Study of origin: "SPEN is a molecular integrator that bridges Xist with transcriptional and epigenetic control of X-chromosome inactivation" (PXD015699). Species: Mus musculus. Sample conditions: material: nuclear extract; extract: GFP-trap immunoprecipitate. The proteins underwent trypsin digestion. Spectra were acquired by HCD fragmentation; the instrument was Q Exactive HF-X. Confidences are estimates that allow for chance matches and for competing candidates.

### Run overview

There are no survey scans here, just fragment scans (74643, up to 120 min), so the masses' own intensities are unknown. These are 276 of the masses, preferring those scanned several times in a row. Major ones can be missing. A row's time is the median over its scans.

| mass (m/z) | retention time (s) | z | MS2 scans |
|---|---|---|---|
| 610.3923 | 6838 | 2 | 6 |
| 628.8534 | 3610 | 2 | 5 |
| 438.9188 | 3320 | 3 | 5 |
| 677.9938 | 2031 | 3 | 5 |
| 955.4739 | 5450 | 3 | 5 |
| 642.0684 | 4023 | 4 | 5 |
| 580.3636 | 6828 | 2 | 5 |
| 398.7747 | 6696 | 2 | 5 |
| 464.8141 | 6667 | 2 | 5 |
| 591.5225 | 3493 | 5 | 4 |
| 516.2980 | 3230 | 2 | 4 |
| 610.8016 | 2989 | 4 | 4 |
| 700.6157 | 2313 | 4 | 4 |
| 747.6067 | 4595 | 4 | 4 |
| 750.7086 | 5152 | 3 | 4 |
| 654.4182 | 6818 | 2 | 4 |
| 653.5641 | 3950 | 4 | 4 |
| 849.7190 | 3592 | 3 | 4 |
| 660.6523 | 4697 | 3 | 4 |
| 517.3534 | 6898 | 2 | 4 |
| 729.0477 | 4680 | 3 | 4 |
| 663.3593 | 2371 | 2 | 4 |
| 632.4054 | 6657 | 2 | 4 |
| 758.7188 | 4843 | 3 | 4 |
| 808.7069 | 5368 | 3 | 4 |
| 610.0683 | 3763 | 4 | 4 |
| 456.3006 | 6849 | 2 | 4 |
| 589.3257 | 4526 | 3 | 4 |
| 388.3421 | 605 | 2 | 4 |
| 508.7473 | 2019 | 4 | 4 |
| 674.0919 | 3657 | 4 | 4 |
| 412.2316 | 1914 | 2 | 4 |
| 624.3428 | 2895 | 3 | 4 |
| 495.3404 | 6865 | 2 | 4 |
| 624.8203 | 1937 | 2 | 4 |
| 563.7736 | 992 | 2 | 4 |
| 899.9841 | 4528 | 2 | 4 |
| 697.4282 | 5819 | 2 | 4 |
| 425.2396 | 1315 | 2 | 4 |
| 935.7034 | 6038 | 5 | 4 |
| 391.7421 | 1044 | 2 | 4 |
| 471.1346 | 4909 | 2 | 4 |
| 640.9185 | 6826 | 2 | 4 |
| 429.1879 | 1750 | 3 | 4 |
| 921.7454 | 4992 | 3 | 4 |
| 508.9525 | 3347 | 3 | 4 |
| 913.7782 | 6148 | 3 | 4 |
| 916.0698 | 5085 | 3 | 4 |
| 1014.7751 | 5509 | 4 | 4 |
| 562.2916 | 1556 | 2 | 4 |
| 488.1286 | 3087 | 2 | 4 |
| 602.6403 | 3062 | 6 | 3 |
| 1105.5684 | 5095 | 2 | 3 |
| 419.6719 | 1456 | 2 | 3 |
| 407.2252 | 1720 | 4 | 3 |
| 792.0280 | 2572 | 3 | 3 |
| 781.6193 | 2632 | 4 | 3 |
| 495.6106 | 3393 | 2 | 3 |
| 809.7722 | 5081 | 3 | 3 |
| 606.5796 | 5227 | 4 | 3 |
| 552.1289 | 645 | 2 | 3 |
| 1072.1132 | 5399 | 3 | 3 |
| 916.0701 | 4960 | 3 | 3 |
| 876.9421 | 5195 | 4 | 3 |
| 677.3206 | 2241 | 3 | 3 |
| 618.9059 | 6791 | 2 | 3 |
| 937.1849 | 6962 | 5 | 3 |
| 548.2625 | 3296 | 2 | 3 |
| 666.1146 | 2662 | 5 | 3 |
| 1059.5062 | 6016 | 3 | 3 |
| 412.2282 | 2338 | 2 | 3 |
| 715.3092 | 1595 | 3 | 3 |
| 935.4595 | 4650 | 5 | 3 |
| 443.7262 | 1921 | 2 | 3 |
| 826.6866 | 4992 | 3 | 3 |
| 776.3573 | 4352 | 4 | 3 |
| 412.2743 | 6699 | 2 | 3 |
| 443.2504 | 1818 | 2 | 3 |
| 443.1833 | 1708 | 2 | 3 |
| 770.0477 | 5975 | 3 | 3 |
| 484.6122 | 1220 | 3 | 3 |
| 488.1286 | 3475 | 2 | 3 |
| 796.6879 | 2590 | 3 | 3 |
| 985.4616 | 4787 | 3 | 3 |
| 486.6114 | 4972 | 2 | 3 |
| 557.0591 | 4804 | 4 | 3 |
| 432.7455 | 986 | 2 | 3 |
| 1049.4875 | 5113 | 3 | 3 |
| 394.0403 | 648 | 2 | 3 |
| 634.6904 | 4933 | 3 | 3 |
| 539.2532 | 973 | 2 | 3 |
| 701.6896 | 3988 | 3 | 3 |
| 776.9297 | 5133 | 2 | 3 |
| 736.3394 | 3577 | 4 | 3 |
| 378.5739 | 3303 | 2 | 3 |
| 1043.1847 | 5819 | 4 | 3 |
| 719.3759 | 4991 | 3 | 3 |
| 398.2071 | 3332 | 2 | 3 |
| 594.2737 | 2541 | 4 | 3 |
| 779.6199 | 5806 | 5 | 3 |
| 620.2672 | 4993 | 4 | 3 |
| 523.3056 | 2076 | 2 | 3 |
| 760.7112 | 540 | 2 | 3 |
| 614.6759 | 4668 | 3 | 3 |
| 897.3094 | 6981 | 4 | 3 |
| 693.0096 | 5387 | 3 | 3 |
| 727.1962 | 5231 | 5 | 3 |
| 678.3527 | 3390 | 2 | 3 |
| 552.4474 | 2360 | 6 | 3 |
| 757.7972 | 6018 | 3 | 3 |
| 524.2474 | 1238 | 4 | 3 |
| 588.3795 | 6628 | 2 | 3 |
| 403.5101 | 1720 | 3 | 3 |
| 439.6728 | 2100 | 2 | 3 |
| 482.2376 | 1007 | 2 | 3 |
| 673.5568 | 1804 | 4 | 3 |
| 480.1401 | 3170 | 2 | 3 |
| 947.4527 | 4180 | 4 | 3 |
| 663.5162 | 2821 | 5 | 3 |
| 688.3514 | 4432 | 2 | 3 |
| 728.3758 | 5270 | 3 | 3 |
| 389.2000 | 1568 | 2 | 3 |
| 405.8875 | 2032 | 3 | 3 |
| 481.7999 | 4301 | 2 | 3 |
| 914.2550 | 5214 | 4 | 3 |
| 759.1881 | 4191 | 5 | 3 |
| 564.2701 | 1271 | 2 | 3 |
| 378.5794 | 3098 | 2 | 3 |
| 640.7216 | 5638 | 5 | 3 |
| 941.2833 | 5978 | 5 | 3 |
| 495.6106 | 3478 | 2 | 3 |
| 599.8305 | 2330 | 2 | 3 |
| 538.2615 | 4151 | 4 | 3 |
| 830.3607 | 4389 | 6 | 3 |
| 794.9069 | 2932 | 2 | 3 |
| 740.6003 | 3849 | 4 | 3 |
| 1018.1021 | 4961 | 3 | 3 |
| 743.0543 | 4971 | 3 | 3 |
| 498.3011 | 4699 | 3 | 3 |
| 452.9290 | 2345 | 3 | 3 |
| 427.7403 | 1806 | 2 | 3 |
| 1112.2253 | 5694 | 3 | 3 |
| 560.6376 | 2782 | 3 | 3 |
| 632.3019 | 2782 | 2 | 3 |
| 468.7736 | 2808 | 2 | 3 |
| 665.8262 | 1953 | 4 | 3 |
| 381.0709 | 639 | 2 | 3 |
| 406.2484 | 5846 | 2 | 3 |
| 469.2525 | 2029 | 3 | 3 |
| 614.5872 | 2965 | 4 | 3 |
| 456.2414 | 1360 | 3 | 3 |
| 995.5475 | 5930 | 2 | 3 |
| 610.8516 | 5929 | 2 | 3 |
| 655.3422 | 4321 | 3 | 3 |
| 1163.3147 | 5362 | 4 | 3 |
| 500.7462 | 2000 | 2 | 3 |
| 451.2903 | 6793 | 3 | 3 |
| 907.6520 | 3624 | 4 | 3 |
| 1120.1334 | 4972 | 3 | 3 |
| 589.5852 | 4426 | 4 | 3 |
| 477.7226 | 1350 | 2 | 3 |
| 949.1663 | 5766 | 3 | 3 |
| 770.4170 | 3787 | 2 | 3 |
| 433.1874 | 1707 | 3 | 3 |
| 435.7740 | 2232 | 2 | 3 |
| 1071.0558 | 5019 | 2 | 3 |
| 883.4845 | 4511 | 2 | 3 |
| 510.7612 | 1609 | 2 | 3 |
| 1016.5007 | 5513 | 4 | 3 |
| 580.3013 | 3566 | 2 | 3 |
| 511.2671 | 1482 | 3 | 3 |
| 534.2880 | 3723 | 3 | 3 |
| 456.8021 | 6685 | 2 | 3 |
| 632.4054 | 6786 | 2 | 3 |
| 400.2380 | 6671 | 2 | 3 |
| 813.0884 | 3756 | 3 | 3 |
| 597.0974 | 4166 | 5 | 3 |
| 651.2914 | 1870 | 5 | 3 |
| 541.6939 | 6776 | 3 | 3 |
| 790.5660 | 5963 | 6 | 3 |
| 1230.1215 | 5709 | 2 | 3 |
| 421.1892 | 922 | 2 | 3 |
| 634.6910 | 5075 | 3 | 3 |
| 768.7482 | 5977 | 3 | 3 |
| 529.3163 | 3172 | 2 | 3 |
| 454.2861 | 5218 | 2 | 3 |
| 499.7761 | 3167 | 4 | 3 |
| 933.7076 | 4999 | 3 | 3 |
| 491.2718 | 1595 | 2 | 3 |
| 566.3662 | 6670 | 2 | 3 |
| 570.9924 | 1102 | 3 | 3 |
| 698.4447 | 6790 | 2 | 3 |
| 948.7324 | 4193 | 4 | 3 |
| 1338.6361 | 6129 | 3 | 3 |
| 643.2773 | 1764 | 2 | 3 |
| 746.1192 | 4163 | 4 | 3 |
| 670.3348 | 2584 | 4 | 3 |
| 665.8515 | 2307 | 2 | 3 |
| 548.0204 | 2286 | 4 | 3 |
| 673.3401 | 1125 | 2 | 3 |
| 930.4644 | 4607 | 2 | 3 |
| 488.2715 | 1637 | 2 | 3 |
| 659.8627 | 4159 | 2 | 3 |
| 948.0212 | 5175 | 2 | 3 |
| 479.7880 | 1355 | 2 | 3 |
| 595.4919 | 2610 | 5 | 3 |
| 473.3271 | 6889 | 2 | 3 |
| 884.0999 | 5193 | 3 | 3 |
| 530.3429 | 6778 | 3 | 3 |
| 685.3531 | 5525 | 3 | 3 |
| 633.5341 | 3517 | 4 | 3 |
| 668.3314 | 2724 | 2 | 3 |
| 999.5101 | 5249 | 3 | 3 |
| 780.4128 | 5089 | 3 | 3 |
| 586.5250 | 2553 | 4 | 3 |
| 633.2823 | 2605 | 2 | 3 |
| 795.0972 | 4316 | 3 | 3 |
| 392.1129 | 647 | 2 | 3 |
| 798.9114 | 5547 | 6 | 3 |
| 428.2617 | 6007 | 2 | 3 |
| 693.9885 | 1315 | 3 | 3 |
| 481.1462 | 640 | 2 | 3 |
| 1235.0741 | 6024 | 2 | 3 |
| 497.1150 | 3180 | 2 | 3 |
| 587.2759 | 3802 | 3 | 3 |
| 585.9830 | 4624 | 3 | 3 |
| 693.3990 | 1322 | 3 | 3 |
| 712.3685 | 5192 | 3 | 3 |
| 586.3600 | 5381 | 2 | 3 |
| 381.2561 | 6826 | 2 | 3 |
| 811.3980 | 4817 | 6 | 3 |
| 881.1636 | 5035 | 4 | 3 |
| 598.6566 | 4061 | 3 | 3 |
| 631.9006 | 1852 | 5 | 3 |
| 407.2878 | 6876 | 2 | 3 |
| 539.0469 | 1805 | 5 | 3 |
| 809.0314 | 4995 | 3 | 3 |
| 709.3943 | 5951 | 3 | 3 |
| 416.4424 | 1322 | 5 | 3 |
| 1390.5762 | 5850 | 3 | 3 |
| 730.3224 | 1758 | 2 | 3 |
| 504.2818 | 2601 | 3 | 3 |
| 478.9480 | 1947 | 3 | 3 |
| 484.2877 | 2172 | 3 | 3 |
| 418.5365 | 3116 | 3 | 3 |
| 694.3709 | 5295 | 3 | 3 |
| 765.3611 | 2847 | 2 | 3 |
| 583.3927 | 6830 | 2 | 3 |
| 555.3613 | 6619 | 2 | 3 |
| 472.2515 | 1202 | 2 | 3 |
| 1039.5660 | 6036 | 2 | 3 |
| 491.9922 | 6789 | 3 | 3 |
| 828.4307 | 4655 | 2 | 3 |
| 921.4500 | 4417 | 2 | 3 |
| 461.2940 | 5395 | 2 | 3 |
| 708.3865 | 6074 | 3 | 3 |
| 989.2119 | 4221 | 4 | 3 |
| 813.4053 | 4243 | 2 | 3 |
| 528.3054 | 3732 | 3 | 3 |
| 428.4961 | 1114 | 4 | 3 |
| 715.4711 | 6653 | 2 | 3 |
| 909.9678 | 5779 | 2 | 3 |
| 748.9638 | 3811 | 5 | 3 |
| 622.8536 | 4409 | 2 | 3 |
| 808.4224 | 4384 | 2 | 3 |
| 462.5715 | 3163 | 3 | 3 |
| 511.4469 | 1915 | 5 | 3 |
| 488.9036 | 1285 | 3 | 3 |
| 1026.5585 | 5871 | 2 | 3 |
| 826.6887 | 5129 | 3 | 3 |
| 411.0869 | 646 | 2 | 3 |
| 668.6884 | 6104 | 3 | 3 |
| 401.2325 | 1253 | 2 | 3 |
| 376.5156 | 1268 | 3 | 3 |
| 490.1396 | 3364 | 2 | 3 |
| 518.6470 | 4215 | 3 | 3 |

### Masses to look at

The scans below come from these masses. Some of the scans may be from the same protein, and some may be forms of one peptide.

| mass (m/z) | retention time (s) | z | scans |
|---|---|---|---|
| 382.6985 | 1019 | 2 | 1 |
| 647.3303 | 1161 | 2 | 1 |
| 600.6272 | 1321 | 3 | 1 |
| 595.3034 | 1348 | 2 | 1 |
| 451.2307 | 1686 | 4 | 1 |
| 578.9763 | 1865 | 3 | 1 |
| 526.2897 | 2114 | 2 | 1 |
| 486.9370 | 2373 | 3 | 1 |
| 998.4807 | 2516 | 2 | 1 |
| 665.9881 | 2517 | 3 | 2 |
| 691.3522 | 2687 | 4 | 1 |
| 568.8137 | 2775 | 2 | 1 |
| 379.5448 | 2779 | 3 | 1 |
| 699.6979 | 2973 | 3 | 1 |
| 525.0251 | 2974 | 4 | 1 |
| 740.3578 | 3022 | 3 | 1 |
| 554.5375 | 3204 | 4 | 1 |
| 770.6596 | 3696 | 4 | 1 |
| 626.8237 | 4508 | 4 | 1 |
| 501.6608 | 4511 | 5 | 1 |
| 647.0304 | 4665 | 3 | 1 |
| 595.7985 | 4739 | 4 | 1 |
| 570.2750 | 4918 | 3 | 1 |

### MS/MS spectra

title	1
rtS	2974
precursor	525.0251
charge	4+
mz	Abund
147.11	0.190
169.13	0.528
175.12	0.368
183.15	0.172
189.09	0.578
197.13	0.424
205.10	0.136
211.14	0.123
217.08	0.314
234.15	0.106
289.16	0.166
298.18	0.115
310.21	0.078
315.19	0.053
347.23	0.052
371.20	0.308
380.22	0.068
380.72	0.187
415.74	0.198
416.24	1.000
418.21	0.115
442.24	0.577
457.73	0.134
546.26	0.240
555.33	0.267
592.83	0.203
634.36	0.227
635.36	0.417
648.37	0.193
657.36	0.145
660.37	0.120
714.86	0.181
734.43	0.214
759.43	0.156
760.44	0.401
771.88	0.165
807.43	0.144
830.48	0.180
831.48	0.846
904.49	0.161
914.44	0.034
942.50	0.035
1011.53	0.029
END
Suggested sequence: RVDALNDEIRQLQQENR
Estimated confidence: confident
From: Structural maintenance of chromosomes protein 3 (Smc3, Q9CW03)
Ions assigned: 442.24 = b4+ | 175.12 = y1+ | 371.20 = b3+ | 555.33 = b5+ | 546.26 = y4+ | 592.83 = y9++ | 714.86 = y11++ | 289.16 = y2+ | 771.88 = y12++ | 418.21 = y3+

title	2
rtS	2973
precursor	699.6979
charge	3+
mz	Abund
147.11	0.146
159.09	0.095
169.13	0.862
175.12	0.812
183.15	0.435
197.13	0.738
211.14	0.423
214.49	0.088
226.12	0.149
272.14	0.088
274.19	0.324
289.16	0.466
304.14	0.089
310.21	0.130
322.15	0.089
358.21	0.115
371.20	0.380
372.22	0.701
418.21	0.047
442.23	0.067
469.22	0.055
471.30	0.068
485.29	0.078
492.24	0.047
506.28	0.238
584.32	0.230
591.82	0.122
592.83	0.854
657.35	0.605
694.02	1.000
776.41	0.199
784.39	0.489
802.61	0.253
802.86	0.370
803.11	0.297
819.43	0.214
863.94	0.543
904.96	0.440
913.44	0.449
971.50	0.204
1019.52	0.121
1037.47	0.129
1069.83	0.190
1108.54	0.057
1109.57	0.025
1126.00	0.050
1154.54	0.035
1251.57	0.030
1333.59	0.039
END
Same neutral mass as scan 1, at another charge and at about the same time. Recurring here: that scan's b3+, b4+, y1+, y2+, y3+ and y9++.
Suggested sequence: RVDALNDEIRQLQQENR
Estimated confidence: confident
From: Structural maintenance of chromosomes protein 3 (Smc3, Q9CW03)
Ions assigned: 694.02 = p-NH3+++ | 592.83 = y9++ | 175.12 = y1+ | 657.35 = y10++ | 863.94 = y14++ | 784.39 = b7+ | 289.16 = y2+ | 913.44 = b8+ | 904.96 = b15++ | 371.20 = b3+ | 584.32 = y9-NH3++ | 776.41 = b13++ | 591.82 = b10++ | 272.14 = y2-NH3+ | 442.23 = b4+ | 418.21 = y3+

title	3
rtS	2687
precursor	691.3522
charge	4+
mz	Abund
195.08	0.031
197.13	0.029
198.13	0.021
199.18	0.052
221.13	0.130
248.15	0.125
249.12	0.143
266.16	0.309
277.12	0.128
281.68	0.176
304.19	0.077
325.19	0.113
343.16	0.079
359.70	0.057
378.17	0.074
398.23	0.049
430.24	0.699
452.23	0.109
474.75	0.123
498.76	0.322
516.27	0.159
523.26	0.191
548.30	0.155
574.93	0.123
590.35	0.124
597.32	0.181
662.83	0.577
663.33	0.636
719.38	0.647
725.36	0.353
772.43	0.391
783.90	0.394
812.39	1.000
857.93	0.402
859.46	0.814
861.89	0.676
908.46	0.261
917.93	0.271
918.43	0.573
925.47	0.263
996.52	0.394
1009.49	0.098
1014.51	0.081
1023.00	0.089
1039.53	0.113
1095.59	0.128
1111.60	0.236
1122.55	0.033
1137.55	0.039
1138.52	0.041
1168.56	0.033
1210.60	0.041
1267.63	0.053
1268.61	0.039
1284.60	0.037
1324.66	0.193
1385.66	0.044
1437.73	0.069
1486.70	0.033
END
Suggested sequence: HKPGAVQETTFELGGDVHSGTALPASR
Estimated confidence: confident
From: Afadin (Afdn, Q9QZQ1)
Ions assigned: 859.46 = y9+ | 430.24 = y4+ | 719.38 = y15++ | 663.33 = b12++ | 662.83 = y14++ | 996.52 = y10+ | 783.90 = y16++ | 772.43 = y8+ | 498.76 = y10++ | 266.16 = b2+ | 1324.66 = y14+ | 516.27 = b10-H2O++ | 548.30 = y11++ | 249.12 = int TF | 221.13 = int TF-CO | 277.12 = int FE | 1095.59 = y11+ | 248.15 = b2-H2O+ | 590.35 = b6+ | 474.75 = b9++ | 325.19 = int PGAV | 1023.00 = y20++ | 343.16 = int LGGD | 378.17 = int TFE | 1437.73 = y15+ | 359.70 = b7++ | 1267.63 = y13+

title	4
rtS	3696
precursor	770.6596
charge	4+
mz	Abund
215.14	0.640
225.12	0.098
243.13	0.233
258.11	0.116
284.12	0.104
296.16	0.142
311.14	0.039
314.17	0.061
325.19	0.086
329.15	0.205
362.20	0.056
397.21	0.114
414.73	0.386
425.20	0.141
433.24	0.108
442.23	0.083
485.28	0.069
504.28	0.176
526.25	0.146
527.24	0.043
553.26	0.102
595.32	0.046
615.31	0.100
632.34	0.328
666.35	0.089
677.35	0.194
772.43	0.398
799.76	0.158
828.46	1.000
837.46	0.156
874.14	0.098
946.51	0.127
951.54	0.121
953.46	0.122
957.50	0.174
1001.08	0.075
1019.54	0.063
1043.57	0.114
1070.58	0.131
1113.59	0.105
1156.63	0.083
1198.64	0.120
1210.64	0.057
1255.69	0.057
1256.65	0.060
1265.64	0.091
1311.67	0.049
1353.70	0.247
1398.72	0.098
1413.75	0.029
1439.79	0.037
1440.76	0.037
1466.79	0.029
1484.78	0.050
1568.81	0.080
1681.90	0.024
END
Suggested sequence: ELAEQLGLSTGEKEKLPGELEPVQAAQSK
Estimated confidence: confident
From: Eukaryotic translation initiation factor 3 subunit G (Eif3g, Q9Z1D1)
Ions assigned: 828.46 = y8+ | 215.14 = a2+ | 414.73 = y8++ | 632.34 = y6+ | 1353.70 = y13+ | 243.13 = b2+ | 329.15 = int AEQ | 677.35 = y13++ | 504.28 = y5+ | 957.50 = y9+ | 526.25 = int PGELE | 296.16 = b3-H2O+ | 425.20 = b4-H2O+ | 1070.58 = y10+ | 946.51 = y27+++ | 1198.64 = y23++ | 258.11 = int EQ | 397.21 = int LPGE | 433.24 = y4+ | 1113.59 = y21++ | 284.12 = int PGE | 553.26 = b5-H2O+ | 615.31 = y6-NH3+ | 225.12 = b2-H2O+ | 666.35 = b6-H2O+ | 325.19 = int PVQ | 442.23 = int LAEQ | 1019.54 = y19++ | 314.17 = b3+ | 1256.65 = y12+ | 362.20 = y3+ | 595.32 = int PVQAAQ | 311.14 = int AEQ-H2O | 1466.79 = y14+

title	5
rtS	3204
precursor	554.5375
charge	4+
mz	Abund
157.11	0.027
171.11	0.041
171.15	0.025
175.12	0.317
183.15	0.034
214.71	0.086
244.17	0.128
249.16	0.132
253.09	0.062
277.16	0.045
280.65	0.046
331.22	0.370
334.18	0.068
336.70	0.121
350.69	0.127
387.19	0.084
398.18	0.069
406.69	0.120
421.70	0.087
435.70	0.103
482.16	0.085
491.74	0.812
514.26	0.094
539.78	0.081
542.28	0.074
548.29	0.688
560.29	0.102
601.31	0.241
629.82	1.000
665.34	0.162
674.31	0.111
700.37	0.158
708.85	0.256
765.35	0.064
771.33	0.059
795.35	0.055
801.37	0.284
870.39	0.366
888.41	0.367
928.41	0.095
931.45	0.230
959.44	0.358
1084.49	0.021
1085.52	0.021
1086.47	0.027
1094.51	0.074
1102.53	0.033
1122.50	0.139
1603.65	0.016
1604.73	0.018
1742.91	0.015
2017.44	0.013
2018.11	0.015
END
Suggested sequence: no peptide assigned

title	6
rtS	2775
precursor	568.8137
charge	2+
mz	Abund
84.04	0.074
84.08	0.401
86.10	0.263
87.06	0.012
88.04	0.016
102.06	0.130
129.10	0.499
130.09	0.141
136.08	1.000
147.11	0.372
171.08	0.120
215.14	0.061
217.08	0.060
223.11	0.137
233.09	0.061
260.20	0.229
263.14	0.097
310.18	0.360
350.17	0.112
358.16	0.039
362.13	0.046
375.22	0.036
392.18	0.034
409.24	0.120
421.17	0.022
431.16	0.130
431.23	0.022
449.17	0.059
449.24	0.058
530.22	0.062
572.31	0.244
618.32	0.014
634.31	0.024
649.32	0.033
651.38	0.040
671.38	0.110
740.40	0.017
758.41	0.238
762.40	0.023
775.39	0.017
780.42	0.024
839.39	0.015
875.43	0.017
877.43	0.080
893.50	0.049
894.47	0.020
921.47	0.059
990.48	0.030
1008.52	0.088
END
Suggested sequence: KDLEYLDLK
Estimated confidence: confident
From: Pleckstrin homology domain-containing family A member 7 (Plekha7, Q3UIL6)
Ions assigned: 136.08 = Imm-Y | 129.10 = y1-H2O+ | 84.08 = Imm-K-NH3 | 147.11 = y1+ | 86.10 = Imm-L/I | 260.20 = y2+ | 130.09 = y1-NH3+ | 102.06 = Imm-E | 1008.52 = y8+ | 877.43 = b7+ | 84.04 = Imm-E-H2O | 893.50 = y7+ | 651.38 = y5+ | 358.16 = int DLE | 375.22 = y3+ | 392.18 = int YLD | 649.32 = b5+ | 780.42 = y6+ | 762.40 = b6+ | 88.04 = Imm-D
Another precursor seems to contribute: ESYSVYVYK, 2+, precursor 569.28. Ions: 217.08 = b2+ | 310.18 = y2+ | 409.24 = y3+ | 572.31 = y4+ | 671.38 = y5+ | 758.41 = y6+ | 921.47 = y7+

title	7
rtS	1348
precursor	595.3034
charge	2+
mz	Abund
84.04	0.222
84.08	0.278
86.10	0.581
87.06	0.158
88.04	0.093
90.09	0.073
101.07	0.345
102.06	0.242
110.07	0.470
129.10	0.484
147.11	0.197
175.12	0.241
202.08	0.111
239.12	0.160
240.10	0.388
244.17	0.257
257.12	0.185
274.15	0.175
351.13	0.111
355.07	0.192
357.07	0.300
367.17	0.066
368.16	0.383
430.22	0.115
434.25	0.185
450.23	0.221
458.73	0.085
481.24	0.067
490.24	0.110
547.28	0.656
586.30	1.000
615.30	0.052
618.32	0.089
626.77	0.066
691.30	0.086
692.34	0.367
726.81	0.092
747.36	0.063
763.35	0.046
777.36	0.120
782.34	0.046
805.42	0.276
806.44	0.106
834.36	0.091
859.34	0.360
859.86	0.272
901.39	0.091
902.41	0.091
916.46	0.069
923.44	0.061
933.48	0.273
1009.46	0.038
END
Suggested sequence: QQQLEEMRK
Estimated confidence: confident
From: Afadin (Afdn, Q9QZQ1)
Ions assigned: 586.30 = p-H2O++ | 86.10 = Imm-L/I | 129.10 = y1-H2O+ | 240.10 = b2-NH3+ | 368.16 = b3-NH3+ | 692.34 = y5+ | 101.07 = a1+ | 84.08 = Imm-K-NH3 | 805.42 = y6+ | 933.48 = y7+ | 102.06 = Imm-E | 84.04 = Imm-E-H2O | 147.11 = y1+ | 434.25 = y3+ | 257.12 = b2+ | 239.12 = b2-H2O+ | 458.73 = y7-NH3++ | 916.46 = y7-NH3+ | 481.24 = b4-NH3+ | 367.17 = b3-H2O+

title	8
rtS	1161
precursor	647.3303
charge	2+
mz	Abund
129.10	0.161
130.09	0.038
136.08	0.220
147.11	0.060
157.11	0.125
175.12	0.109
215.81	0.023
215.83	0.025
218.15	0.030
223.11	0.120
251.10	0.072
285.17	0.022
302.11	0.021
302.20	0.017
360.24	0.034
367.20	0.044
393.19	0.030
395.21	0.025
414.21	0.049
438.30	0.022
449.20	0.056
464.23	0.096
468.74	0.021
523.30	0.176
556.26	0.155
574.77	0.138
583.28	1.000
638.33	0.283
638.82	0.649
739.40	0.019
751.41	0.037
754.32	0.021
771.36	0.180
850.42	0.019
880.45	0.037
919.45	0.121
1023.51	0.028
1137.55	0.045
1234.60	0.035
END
Suggested sequence: RQEELDRGYK
Estimated confidence: confident
From: Structural maintenance of chromosomes protein 3 (Smc3, Q9CW03)
Ions assigned: 638.82 = p-NH3++ | 638.33 = y5+ | 136.08 = Imm-Y | 771.36 = b6+ | 523.30 = y4+ | 129.10 = y1-H2O+ | 464.23 = b7++ | 147.11 = y1+ | 414.21 = b3+ | 1137.55 = y9+ | 367.20 = y3+ | 130.09 = y1-NH3+ | 751.41 = y6+ | 880.45 = y7+ | 285.17 = b2+

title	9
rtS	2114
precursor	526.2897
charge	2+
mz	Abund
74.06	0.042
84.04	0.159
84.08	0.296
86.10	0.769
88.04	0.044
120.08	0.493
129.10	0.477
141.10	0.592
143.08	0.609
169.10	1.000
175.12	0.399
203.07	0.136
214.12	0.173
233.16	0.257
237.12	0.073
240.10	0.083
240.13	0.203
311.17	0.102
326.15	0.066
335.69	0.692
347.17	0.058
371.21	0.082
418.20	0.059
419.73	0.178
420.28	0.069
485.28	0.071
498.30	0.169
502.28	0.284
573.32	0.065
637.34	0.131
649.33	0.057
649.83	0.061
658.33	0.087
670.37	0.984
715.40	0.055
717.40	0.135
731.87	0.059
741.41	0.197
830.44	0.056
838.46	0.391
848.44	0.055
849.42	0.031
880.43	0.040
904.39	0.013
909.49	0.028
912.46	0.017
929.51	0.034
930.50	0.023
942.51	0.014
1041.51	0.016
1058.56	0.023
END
Suggested sequence: AAAPAPAPMVR
Estimated confidence: confident
From: INO80 complex subunit B (Ino80b, Q99PT3)
Ions assigned: 169.10 = int AP | 670.37 = y6+ | 335.69 = y6++ | 143.08 = b2+ | 141.10 = int AP-CO | 175.12 = y1+ | 838.46 = y8+ | 502.28 = y4+ | 240.13 = int AAP | 741.41 = y7+ | 419.73 = y8++ | 214.12 = b3+ | 311.17 = b4+ | 371.21 = y7++ | 573.32 = y5+

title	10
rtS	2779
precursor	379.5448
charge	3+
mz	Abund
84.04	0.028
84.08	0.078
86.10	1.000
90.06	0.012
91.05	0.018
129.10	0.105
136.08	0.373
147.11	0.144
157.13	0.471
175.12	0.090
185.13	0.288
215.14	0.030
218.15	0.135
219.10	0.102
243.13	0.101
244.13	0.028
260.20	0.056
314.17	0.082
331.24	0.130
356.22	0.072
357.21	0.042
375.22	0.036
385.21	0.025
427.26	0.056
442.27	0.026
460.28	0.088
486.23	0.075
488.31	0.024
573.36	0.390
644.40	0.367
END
The same neutral mass as scan 6, at another charge and at about the same time. Shared peaks include scan 6's y1+, y2+ and y3+.
Suggested sequence: KDLEYLDLK
Estimated confidence: confident
From: Pleckstrin homology domain-containing family A member 7 (Plekha7, Q3UIL6)
Ions assigned: 86.10 = Imm-L/I | 136.08 = Imm-Y | 147.11 = y1+ | 129.10 = y1-H2O+ | 84.08 = Imm-K-NH3 | 260.20 = y2+ | 357.21 = b3+ | 375.22 = y3+ | 244.13 = b2+ | 84.04 = Imm-E-H2O | 488.31 = y4+

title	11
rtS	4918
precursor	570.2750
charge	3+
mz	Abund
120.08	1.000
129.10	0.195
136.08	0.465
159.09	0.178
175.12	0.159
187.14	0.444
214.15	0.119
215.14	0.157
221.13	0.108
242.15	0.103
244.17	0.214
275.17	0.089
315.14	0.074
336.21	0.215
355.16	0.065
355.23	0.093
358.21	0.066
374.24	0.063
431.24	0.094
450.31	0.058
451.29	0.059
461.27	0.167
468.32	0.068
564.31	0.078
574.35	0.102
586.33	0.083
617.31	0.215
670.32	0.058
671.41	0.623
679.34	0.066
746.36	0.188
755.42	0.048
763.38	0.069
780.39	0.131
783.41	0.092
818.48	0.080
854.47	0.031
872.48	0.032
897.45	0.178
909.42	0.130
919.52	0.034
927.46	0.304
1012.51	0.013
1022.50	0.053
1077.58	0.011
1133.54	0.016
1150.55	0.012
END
Suggested sequence: DGTVWQLYEWQQR
Estimated confidence: confident
From: Pleckstrin homology domain-containing family A member 7 (Plekha7, Q3UIL6)
Ions assigned: 136.08 = Imm-Y | 617.31 = y4+ | 746.36 = y5+ | 159.09 = Imm-W | 175.12 = y1+ | 909.42 = y6+ | 431.24 = y3+ | 355.16 = b4-H2O+ | 1022.50 = y7+ | 1133.54 = y8-NH3+ | 1150.55 = y8+
Another precursor seems to contribute: QILLYSATFPLSVQK, 3+, precursor 569.99. Ions: 242.15 = b2+ | 275.17 = y2+ | 355.23 = b3+ | 374.24 = y3+ | 461.27 = y4+ | 468.32 = b4+ | 574.35 = y5+ | 671.41 = y6+ | 818.48 = y7+ | 919.52 = y8+

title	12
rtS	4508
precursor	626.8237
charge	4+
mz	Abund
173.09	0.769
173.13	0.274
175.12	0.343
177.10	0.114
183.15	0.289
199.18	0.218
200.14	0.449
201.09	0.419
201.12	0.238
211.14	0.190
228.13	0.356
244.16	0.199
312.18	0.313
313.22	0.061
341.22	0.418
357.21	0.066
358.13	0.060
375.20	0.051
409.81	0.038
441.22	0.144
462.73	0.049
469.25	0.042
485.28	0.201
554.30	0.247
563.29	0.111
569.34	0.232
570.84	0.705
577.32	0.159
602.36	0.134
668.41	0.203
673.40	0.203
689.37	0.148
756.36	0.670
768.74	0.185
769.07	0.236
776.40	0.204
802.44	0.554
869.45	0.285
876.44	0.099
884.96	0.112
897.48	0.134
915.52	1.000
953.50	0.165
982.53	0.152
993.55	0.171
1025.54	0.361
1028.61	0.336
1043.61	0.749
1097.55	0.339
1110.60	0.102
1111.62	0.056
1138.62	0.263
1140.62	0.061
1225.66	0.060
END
Suggested sequence: AEGDLIHQSQSLKDLISDLEHR
Estimated confidence: confident
From: Tripartite motif-containing protein 6 (Trim6, Q8BGE7)
Ions assigned: 173.09 = a2+ | 756.36 = y6+ | 201.09 = b2+ | 175.12 = y1+ | 1097.55 = y9+ | 312.18 = y2+ | 869.45 = y7+ | 554.30 = y4+ | 768.74 = y20+++ | 953.50 = y16++ | 982.53 = y8+ | 441.22 = y3+ | 884.96 = y15++ | 876.44 = y15-NH3++ | 357.21 = int LKD | 1225.66 = y10+

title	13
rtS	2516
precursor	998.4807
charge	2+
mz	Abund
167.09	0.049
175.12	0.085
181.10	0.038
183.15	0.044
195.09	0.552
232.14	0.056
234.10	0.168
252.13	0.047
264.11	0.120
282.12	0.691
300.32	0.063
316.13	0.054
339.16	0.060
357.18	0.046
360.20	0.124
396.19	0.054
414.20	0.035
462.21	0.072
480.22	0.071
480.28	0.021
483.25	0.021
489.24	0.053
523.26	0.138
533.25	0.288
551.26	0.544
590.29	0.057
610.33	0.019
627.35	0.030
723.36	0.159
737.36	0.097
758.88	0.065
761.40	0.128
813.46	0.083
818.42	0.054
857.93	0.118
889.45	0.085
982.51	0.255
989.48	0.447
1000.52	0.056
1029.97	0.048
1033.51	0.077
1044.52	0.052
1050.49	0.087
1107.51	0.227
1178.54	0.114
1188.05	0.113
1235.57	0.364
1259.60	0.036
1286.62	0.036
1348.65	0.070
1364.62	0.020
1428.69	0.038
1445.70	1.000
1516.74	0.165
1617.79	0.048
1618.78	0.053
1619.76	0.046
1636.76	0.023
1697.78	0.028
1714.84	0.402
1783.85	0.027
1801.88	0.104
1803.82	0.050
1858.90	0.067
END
Suggested sequence: HGSPTAPIGAGSPEFTEQGR
Estimated confidence: confident
From: Pleckstrin homology domain-containing family A member 7 (Plekha7, Q3UIL6)
Ions assigned: 1445.70 = y14+ | 282.12 = b3+ | 195.09 = b2+ | 551.26 = b6+ | 989.48 = p-H2O++ | 1714.84 = y17+ | 1235.57 = y12+ | 533.25 = b6-H2O+ | 1107.51 = y10+ | 1516.74 = y15+ | 723.36 = y14++ | 523.26 = a6+ | 761.40 = b8+ | 360.20 = y3+ | 264.11 = b3-H2O+ | 857.93 = y17++ | 1178.54 = y11+ | 1801.88 = y18+ | 737.36 = y6+ | 1050.49 = y9+ | 175.12 = y1+ | 889.45 = b10+ | 1033.51 = b12+ | 462.21 = b5-H2O+ | 480.22 = b5+ | 1348.65 = y13+ | 1858.90 = y19+ | 758.88 = y15++ | 590.29 = y5+ | 232.14 = y2+ | 818.42 = b9+ | 489.24 = y4+ | 1803.82 = b19-H2O+ | 167.09 = a2+ | 1617.79 = y16+ | 357.18 = int SPTA | 1428.69 = y14-NH3+ | 1259.60 = b14+ | 1636.76 = b17+ | 483.25 = int PIGAGS | 480.28 = int PTAPI

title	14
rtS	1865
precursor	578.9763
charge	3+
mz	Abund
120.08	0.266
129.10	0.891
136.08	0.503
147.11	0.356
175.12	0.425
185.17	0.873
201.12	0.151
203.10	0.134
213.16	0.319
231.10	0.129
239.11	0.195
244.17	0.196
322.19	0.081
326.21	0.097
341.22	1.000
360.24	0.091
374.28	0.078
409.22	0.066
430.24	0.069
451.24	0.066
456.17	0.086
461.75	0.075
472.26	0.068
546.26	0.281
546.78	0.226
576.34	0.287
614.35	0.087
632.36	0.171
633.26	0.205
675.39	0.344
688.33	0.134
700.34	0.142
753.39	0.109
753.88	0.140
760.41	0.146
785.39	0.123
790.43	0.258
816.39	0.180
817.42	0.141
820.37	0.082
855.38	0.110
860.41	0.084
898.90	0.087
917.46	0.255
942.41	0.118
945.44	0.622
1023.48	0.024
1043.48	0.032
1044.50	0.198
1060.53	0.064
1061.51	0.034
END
Suggested sequence: QRLFSQGQDVSDKVK
Estimated confidence: confident
From: Afadin (Afdn, Q9QZQ1)
Ions assigned: 129.10 = y1-H2O+ | 147.11 = y1+ | 675.39 = y6+ | 576.34 = y5+ | 120.08 = Imm-F | 790.43 = y7+ | 632.36 = b5+ | 760.41 = b6+ | 817.42 = b7+ | 614.35 = b5-H2O+ | 374.28 = y3+ | 451.24 = y8-NH3++ | 409.22 = b7++ | 1060.53 = b9+ | 1043.48 = b9-NH3+
Another precursor seems to contribute: IVEQDTMPPK, 2+, precursor 579.30. Ions: 213.16 = b2+ | 244.17 = y2+ | 341.22 = y3+ | 472.26 = y4+ | 688.33 = y6+ | 816.39 = y7+ | 945.44 = y8+ | 1044.50 = y9+

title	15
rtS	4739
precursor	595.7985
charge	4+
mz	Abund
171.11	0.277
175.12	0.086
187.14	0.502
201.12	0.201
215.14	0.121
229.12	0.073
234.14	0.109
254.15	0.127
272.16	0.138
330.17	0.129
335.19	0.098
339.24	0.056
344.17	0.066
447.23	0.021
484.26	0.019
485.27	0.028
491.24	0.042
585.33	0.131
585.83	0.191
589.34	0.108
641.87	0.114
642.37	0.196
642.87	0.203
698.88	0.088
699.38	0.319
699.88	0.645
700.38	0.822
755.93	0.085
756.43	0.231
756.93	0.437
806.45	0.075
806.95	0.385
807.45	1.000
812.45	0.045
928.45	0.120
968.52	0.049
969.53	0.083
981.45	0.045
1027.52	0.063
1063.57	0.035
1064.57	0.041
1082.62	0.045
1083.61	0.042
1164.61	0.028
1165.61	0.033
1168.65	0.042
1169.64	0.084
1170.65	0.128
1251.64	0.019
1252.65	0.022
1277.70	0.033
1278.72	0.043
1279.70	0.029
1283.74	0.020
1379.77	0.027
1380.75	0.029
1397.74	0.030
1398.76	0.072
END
Suggested sequence: DLWRIEDVMAGLSANKENYR
Estimated confidence: fairly confident
From: Pleckstrin homology domain-containing family A member 7 (Plekha7, Q3UIL6)
Ions assigned: 201.12 = a2+ | 928.45 = b7+ | 175.12 = y1+ | 229.12 = b2+ | 1027.52 = b8+ | 491.24 = y8++

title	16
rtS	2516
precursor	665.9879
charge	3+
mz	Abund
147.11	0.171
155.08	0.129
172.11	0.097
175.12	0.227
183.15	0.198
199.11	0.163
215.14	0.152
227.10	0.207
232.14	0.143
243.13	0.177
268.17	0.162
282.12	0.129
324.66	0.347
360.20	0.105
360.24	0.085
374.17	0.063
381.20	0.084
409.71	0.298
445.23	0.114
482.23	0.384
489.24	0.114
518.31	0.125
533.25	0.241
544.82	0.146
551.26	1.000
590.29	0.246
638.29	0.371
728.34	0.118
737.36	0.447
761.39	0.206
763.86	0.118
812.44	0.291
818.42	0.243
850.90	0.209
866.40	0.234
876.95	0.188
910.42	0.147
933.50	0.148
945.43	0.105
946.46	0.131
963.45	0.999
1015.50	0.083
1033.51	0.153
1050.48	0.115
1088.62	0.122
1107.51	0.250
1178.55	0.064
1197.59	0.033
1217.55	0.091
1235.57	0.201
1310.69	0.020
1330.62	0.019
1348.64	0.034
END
The same neutral mass as scan 13, in a different charge state and at about the same time. The peaks in common include that scan's y4+, y5+, y6+, y9+, y10+, y11+, y12+ and y13+.
Suggested sequence: HGSPTAPIGAGSPEFTEQGR
Estimated confidence: confident
From: Pleckstrin homology domain-containing family A member 7 (Plekha7, Q3UIL6)
Ions assigned: 551.26 = b6+ | 963.45 = y8+ | 737.36 = y6+ | 482.23 = y8++ | 324.66 = b7++ | 409.71 = b9++ | 1107.51 = y10+ | 590.29 = y5+ | 818.42 = b9+ | 533.25 = b6-H2O+ | 866.40 = y7+ | 175.12 = y1+ | 227.10 = int PE | 761.39 = b8+ | 1235.57 = y12+ | 199.11 = int PT | 268.17 = int PIG | 1033.51 = b12+ | 232.14 = y2+ | 282.12 = b3+ | 1050.48 = y9+ | 445.23 = b10++ | 489.24 = y4+ | 360.20 = y3+ | 1217.55 = y12-H2O+ | 381.20 = b8++ | 1015.50 = b12-H2O+ | 1178.55 = y11+ | 1348.64 = y13+

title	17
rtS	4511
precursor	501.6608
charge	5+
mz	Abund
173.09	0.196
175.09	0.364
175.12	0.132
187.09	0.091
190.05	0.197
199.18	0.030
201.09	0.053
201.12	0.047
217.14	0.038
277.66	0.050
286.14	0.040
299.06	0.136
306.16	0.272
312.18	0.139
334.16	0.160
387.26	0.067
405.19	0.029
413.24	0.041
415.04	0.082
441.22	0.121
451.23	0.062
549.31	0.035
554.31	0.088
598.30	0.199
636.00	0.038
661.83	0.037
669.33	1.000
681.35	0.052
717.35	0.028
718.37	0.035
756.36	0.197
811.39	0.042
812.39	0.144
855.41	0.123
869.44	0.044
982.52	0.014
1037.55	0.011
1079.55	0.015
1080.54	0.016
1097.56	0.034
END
Same neutral mass as scan 12, in a different charge state and at about the same time. Shared peaks include that scan's y1+, y2+, y3+, y4+, y6+, y7+, y8+ and y9+.
Suggested sequence: AEGDLIHQSQSLKDLISDLEHR
Estimated confidence: confident
From: Tripartite motif-containing protein 6 (Trim6, Q8BGE7)
Ions assigned: 669.33 = y5+ | 756.36 = y6+ | 173.09 = a2+ | 312.18 = y2+ | 175.12 = y1+ | 441.22 = y3+ | 554.31 = y4+ | 201.09 = b2+ | 277.66 = y4++ | 201.12 = int SL | 869.44 = y7+ | 286.14 = int GDL | 636.00 = y16+++ | 1097.56 = y9+ | 1080.54 = y9-NH3+ | 1079.55 = y9-H2O+ | 982.52 = y8+

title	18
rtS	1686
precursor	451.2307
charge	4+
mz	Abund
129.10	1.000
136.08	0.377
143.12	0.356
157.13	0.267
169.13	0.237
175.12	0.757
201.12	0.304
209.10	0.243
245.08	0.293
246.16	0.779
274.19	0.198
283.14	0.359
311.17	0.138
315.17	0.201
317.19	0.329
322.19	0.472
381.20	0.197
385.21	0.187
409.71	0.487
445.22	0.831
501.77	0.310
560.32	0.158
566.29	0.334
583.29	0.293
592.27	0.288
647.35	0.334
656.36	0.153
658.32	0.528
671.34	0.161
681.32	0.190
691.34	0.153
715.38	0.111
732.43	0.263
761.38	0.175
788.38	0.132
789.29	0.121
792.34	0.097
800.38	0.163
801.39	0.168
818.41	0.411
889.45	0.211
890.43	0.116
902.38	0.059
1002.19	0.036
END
Suggested sequence: AKDLQDELAGNSEQRK
Estimated confidence: confident
From: Structural maintenance of chromosomes protein 3 (Smc3, Q9CW03)
Ions assigned: 129.10 = y1-H2O+ | 445.22 = y8++ | 409.71 = y7++ | 818.41 = y7+ | 566.29 = y10++ | 647.35 = y5+ | 501.77 = y9++ | 889.45 = y8+ | 315.17 = b3+ | 381.20 = y6++ | 761.38 = y6+ | 801.39 = y7-NH3+ | 800.38 = b7+ | 671.34 = b6+ | 560.32 = y4+

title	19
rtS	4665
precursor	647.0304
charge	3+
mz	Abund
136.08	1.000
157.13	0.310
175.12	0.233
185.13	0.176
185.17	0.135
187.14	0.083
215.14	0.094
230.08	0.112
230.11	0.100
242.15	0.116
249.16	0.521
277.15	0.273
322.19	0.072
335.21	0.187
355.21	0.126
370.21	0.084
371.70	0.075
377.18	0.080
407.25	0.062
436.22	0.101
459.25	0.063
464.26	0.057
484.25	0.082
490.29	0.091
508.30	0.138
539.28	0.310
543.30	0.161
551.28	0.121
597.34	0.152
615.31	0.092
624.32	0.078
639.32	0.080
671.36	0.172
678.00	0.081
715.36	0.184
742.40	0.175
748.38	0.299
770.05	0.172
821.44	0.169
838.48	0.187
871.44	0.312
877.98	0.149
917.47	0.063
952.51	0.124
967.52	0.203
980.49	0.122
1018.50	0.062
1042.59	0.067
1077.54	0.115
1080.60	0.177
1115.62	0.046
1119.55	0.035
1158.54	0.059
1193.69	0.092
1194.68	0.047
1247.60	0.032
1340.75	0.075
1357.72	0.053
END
Suggested sequence: AILNGIDSINKVLEHFR
Estimated confidence: fairly confident
From: Structural maintenance of chromosomes protein 3 (Smc3, Q9CW03)
Ions assigned: 157.13 = a2+ | 175.12 = y1+ | 185.13 = b2+ | 821.44 = y14++ | 877.98 = y15++ | 322.19 = y2+ | 1042.59 = y8+ | 459.25 = y3+ | 1357.72 = y11+
Another precursor seems to contribute: RHLTYAEFTQFLLEIQLEHAK, 4+, precursor 647.60. Ions: 355.21 = y3+ | 407.25 = b3+ | 484.25 = y4+ | 508.30 = b4+ | 597.34 = y5+ | 671.36 = b5+ | 742.40 = b6+ | 838.48 = y7+ | 871.44 = b7+ | 967.52 = y8+ | 1080.60 = y9+ | 1193.69 = y10+ | 1340.75 = y11+

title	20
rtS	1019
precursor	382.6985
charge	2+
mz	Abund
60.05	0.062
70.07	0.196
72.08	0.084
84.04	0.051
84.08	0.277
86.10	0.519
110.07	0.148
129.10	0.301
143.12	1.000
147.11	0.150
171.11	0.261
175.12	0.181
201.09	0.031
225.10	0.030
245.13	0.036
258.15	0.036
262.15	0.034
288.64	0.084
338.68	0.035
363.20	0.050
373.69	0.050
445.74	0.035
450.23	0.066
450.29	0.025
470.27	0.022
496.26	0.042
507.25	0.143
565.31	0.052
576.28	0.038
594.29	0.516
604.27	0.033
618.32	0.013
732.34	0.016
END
Suggested sequence: GLSGSTSR
Estimated confidence: confident
From: Pleckstrin homology domain-containing family A member 7 (Plekha7, Q3UIL6)
Ions assigned: 143.12 = a2+ | 86.10 = Imm-L/I | 594.29 = y6+ | 171.11 = b2+ | 175.12 = y1+ | 507.25 = y5+ | 288.64 = y6-H2O++ | 450.23 = y4+ | 60.05 = Imm-S | 363.20 = y3+ | 373.69 = p-H2O++ | 576.28 = y6-H2O+ | 258.15 = b3+ | 245.13 = y2-NH3+ | 262.15 = y2+

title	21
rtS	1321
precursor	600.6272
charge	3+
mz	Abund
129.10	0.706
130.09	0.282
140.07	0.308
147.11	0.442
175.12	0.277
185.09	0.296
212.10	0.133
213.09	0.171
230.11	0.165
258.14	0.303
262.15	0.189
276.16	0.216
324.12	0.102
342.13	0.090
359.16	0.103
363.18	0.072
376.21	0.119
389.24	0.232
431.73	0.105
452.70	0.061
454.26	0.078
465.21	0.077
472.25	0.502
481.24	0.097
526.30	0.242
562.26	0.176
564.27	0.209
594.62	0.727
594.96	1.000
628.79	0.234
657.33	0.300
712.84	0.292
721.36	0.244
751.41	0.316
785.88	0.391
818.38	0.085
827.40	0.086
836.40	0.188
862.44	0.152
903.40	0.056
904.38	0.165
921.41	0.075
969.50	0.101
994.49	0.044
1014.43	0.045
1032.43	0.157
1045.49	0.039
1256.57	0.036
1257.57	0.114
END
Suggested sequence: QTEQYRDQPQHLEK
Estimated confidence: confident
From: Pleckstrin homology domain-containing family A member 7 (Plekha7, Q3UIL6)
Ions assigned: 594.96 = p-NH3+++ | 594.62 = p-H2O+++ | 129.10 = y1-H2O+ | 147.11 = y1+ | 785.88 = y12++ | 751.41 = y6+ | 258.14 = y2-H2O+ | 657.33 = y10++ | 712.84 = y11-NH3++ | 130.09 = y1-NH3+ | 721.36 = y11++ | 526.30 = y4+ | 628.79 = b10-H2O++ | 389.24 = y3+ | 276.16 = y2+ | 836.40 = y13++ | 213.09 = b2-NH3+ | 904.38 = b7-NH3+ | 230.11 = b2+ | 1032.43 = b8-NH3+ | 862.44 = y7-NH3+ | 212.10 = b2-H2O+ | 376.21 = y6++ | 431.73 = y7-NH3++ | 359.16 = b3+ | 342.13 = b3-NH3+ | 827.40 = b13++ | 818.38 = b13-H2O++ | 921.41 = b7+ | 363.18 = int PQH | 452.70 = b7-NH3++ | 903.40 = b7-H2O+ | 994.49 = y8+ | 1256.57 = b10-H2O+

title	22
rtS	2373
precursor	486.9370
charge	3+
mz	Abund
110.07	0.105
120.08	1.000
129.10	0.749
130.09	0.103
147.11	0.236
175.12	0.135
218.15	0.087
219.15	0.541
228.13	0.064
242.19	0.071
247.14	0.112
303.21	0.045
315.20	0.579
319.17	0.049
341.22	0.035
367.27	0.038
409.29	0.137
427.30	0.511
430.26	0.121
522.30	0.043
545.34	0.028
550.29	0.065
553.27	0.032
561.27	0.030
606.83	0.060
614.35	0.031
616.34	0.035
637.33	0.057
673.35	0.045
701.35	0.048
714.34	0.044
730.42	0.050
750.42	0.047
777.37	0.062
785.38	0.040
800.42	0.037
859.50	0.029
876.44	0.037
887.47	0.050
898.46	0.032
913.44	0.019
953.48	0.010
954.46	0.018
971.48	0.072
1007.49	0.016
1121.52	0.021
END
Suggested sequence: FVLKNENDAIPAK
Estimated confidence: confident
From: Afadin (Afdn, Q9QZQ1)
Ions assigned: 120.08 = Imm-F | 129.10 = y1-H2O+ | 315.20 = y3+ | 219.15 = a2+ | 147.11 = y1+ | 247.14 = b2+ | 130.09 = y1-NH3+ | 218.15 = y2+ | 971.48 = y9+ | 242.19 = int LK | 550.29 = y10++ | 606.83 = y11++ | 614.35 = y6+ | 954.46 = y9-NH3+ | 953.48 = y9-H2O+

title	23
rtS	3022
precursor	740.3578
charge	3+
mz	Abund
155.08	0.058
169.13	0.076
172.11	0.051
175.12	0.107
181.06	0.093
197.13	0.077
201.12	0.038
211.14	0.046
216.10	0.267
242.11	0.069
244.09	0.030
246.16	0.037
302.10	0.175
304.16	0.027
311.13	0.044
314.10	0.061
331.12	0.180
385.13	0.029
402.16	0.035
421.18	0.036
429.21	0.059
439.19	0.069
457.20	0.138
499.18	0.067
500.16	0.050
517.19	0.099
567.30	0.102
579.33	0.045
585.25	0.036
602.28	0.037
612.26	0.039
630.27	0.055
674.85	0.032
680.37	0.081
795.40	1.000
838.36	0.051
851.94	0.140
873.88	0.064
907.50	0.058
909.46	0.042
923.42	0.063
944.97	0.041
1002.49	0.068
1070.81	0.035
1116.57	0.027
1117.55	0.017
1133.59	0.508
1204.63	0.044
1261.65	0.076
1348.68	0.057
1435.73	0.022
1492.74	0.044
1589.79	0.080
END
Suggested sequence: SQDADLPGSSGAPENLTFKER
Estimated confidence: confident
From: Afadin (Afdn, Q9QZQ1)
Ions assigned: 795.40 = y15++ | 1133.59 = y9+ | 216.10 = b2+ | 331.12 = b3+ | 302.10 = int DAD | 851.94 = y16++ | 457.20 = int PGSSGA | 175.12 = y1+ | 567.30 = y9++ | 517.19 = b5+ | 680.37 = y5+ | 1589.79 = y15+ | 1261.65 = y11+ | 242.11 = int PGS | 1002.49 = y19++ | 499.18 = b5-H2O+ | 314.10 = b3-NH3+ | 907.50 = y7+ | 155.08 = int PG | 1348.68 = y12+ | 630.27 = b6+ | 500.16 = b5-NH3+ | 211.14 = int LP | 579.33 = y4+ | 1204.63 = y10+ | 1492.74 = y14+ | 909.46 = y17++ | 944.97 = y18++ | 612.26 = b6-H2O+ | 602.28 = a6+ | 402.16 = b4+ | 674.85 = y12++ | 244.09 = int QD | 385.13 = b4-NH3+ | 304.16 = y2+ | 1116.57 = y9-NH3+ | 1435.73 = y13+

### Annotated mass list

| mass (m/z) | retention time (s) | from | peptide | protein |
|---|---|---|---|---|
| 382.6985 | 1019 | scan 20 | GLSGSTSR | Plekha7 |
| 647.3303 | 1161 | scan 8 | RQEELDRGYK | Smc3 |
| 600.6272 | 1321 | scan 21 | QTEQYRDQPQHLEK | Plekha7 |
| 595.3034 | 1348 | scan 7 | QQQLEEMRK | Afdn |
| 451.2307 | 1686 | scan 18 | AKDLQDELAGNSEQRK | Smc3 |
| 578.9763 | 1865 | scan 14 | QRLFSQGQDVSDKVK | Afdn |
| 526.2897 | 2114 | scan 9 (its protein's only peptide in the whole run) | AAAPAPAPMVR | Ino80b (rests on one peptide) |
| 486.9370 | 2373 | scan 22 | FVLKNENDAIPAK | Afdn |
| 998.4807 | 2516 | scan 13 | HGSPTAPIGAGSPEFTEQGR | Plekha7 |
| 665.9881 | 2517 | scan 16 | HGSPTAPIGAGSPEFTEQGR | Plekha7 |
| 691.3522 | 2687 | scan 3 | HKPGAVQETTFELGGDVHSGTALPASR | Afdn |
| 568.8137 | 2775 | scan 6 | KDLEYLDLK | Plekha7 |
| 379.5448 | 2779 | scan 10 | KDLEYLDLK | Plekha7 |
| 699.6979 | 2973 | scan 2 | RVDALNDEIRQLQQENR | Smc3 |
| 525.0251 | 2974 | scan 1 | RVDALNDEIRQLQQENR | Smc3 |
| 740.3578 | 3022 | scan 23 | SQDADLPGSSGAPENLTFKER | Afdn |
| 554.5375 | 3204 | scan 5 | not assigned | - |
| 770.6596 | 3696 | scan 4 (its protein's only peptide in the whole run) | ELAEQLGLSTGEKEKLPGELEPVQAAQSK | Eif3g (rests on one peptide) |
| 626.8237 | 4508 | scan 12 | AEGDLIHQSQSLKDLISDLEHR | Trim6 |
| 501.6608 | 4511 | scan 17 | AEGDLIHQSQSLKDLISDLEHR | Trim6 |
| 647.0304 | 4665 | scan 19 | AILNGIDSINKVLEHFR | Smc3 |
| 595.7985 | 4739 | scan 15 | DLWRIEDVMAGLSANKENYR | Plekha7 |
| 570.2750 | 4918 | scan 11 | DGTVWQLYEWQQR | Plekha7 |

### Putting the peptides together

- Scans 1, 2, 8, 18 and 19: 4 peptides of Structural maintenance of chromosomes protein 3 (Smc3, Q9CW03). These scans cover residues 309-324, 504-520, 796-812 and 1003-1012 of its 1217 residues.
- Scans 3, 7, 14, 22 and 23: 5 peptides of Afadin (Afdn, Q9QZQ1). These scans cover residues 126-138, 524-550, 1611-1619 and 1770-1805 of its 1820 residues.
- Scans 6, 10, 11, 13, 15, 16, 20 and 21: 6 peptides of Pleckstrin homology domain-containing family A member 7 (Plekha7, Q3UIL6). These scans cover residues 514-526, 531-550, 658-666, 729-742, 808-827 and 1015-1022 of its 1118 residues.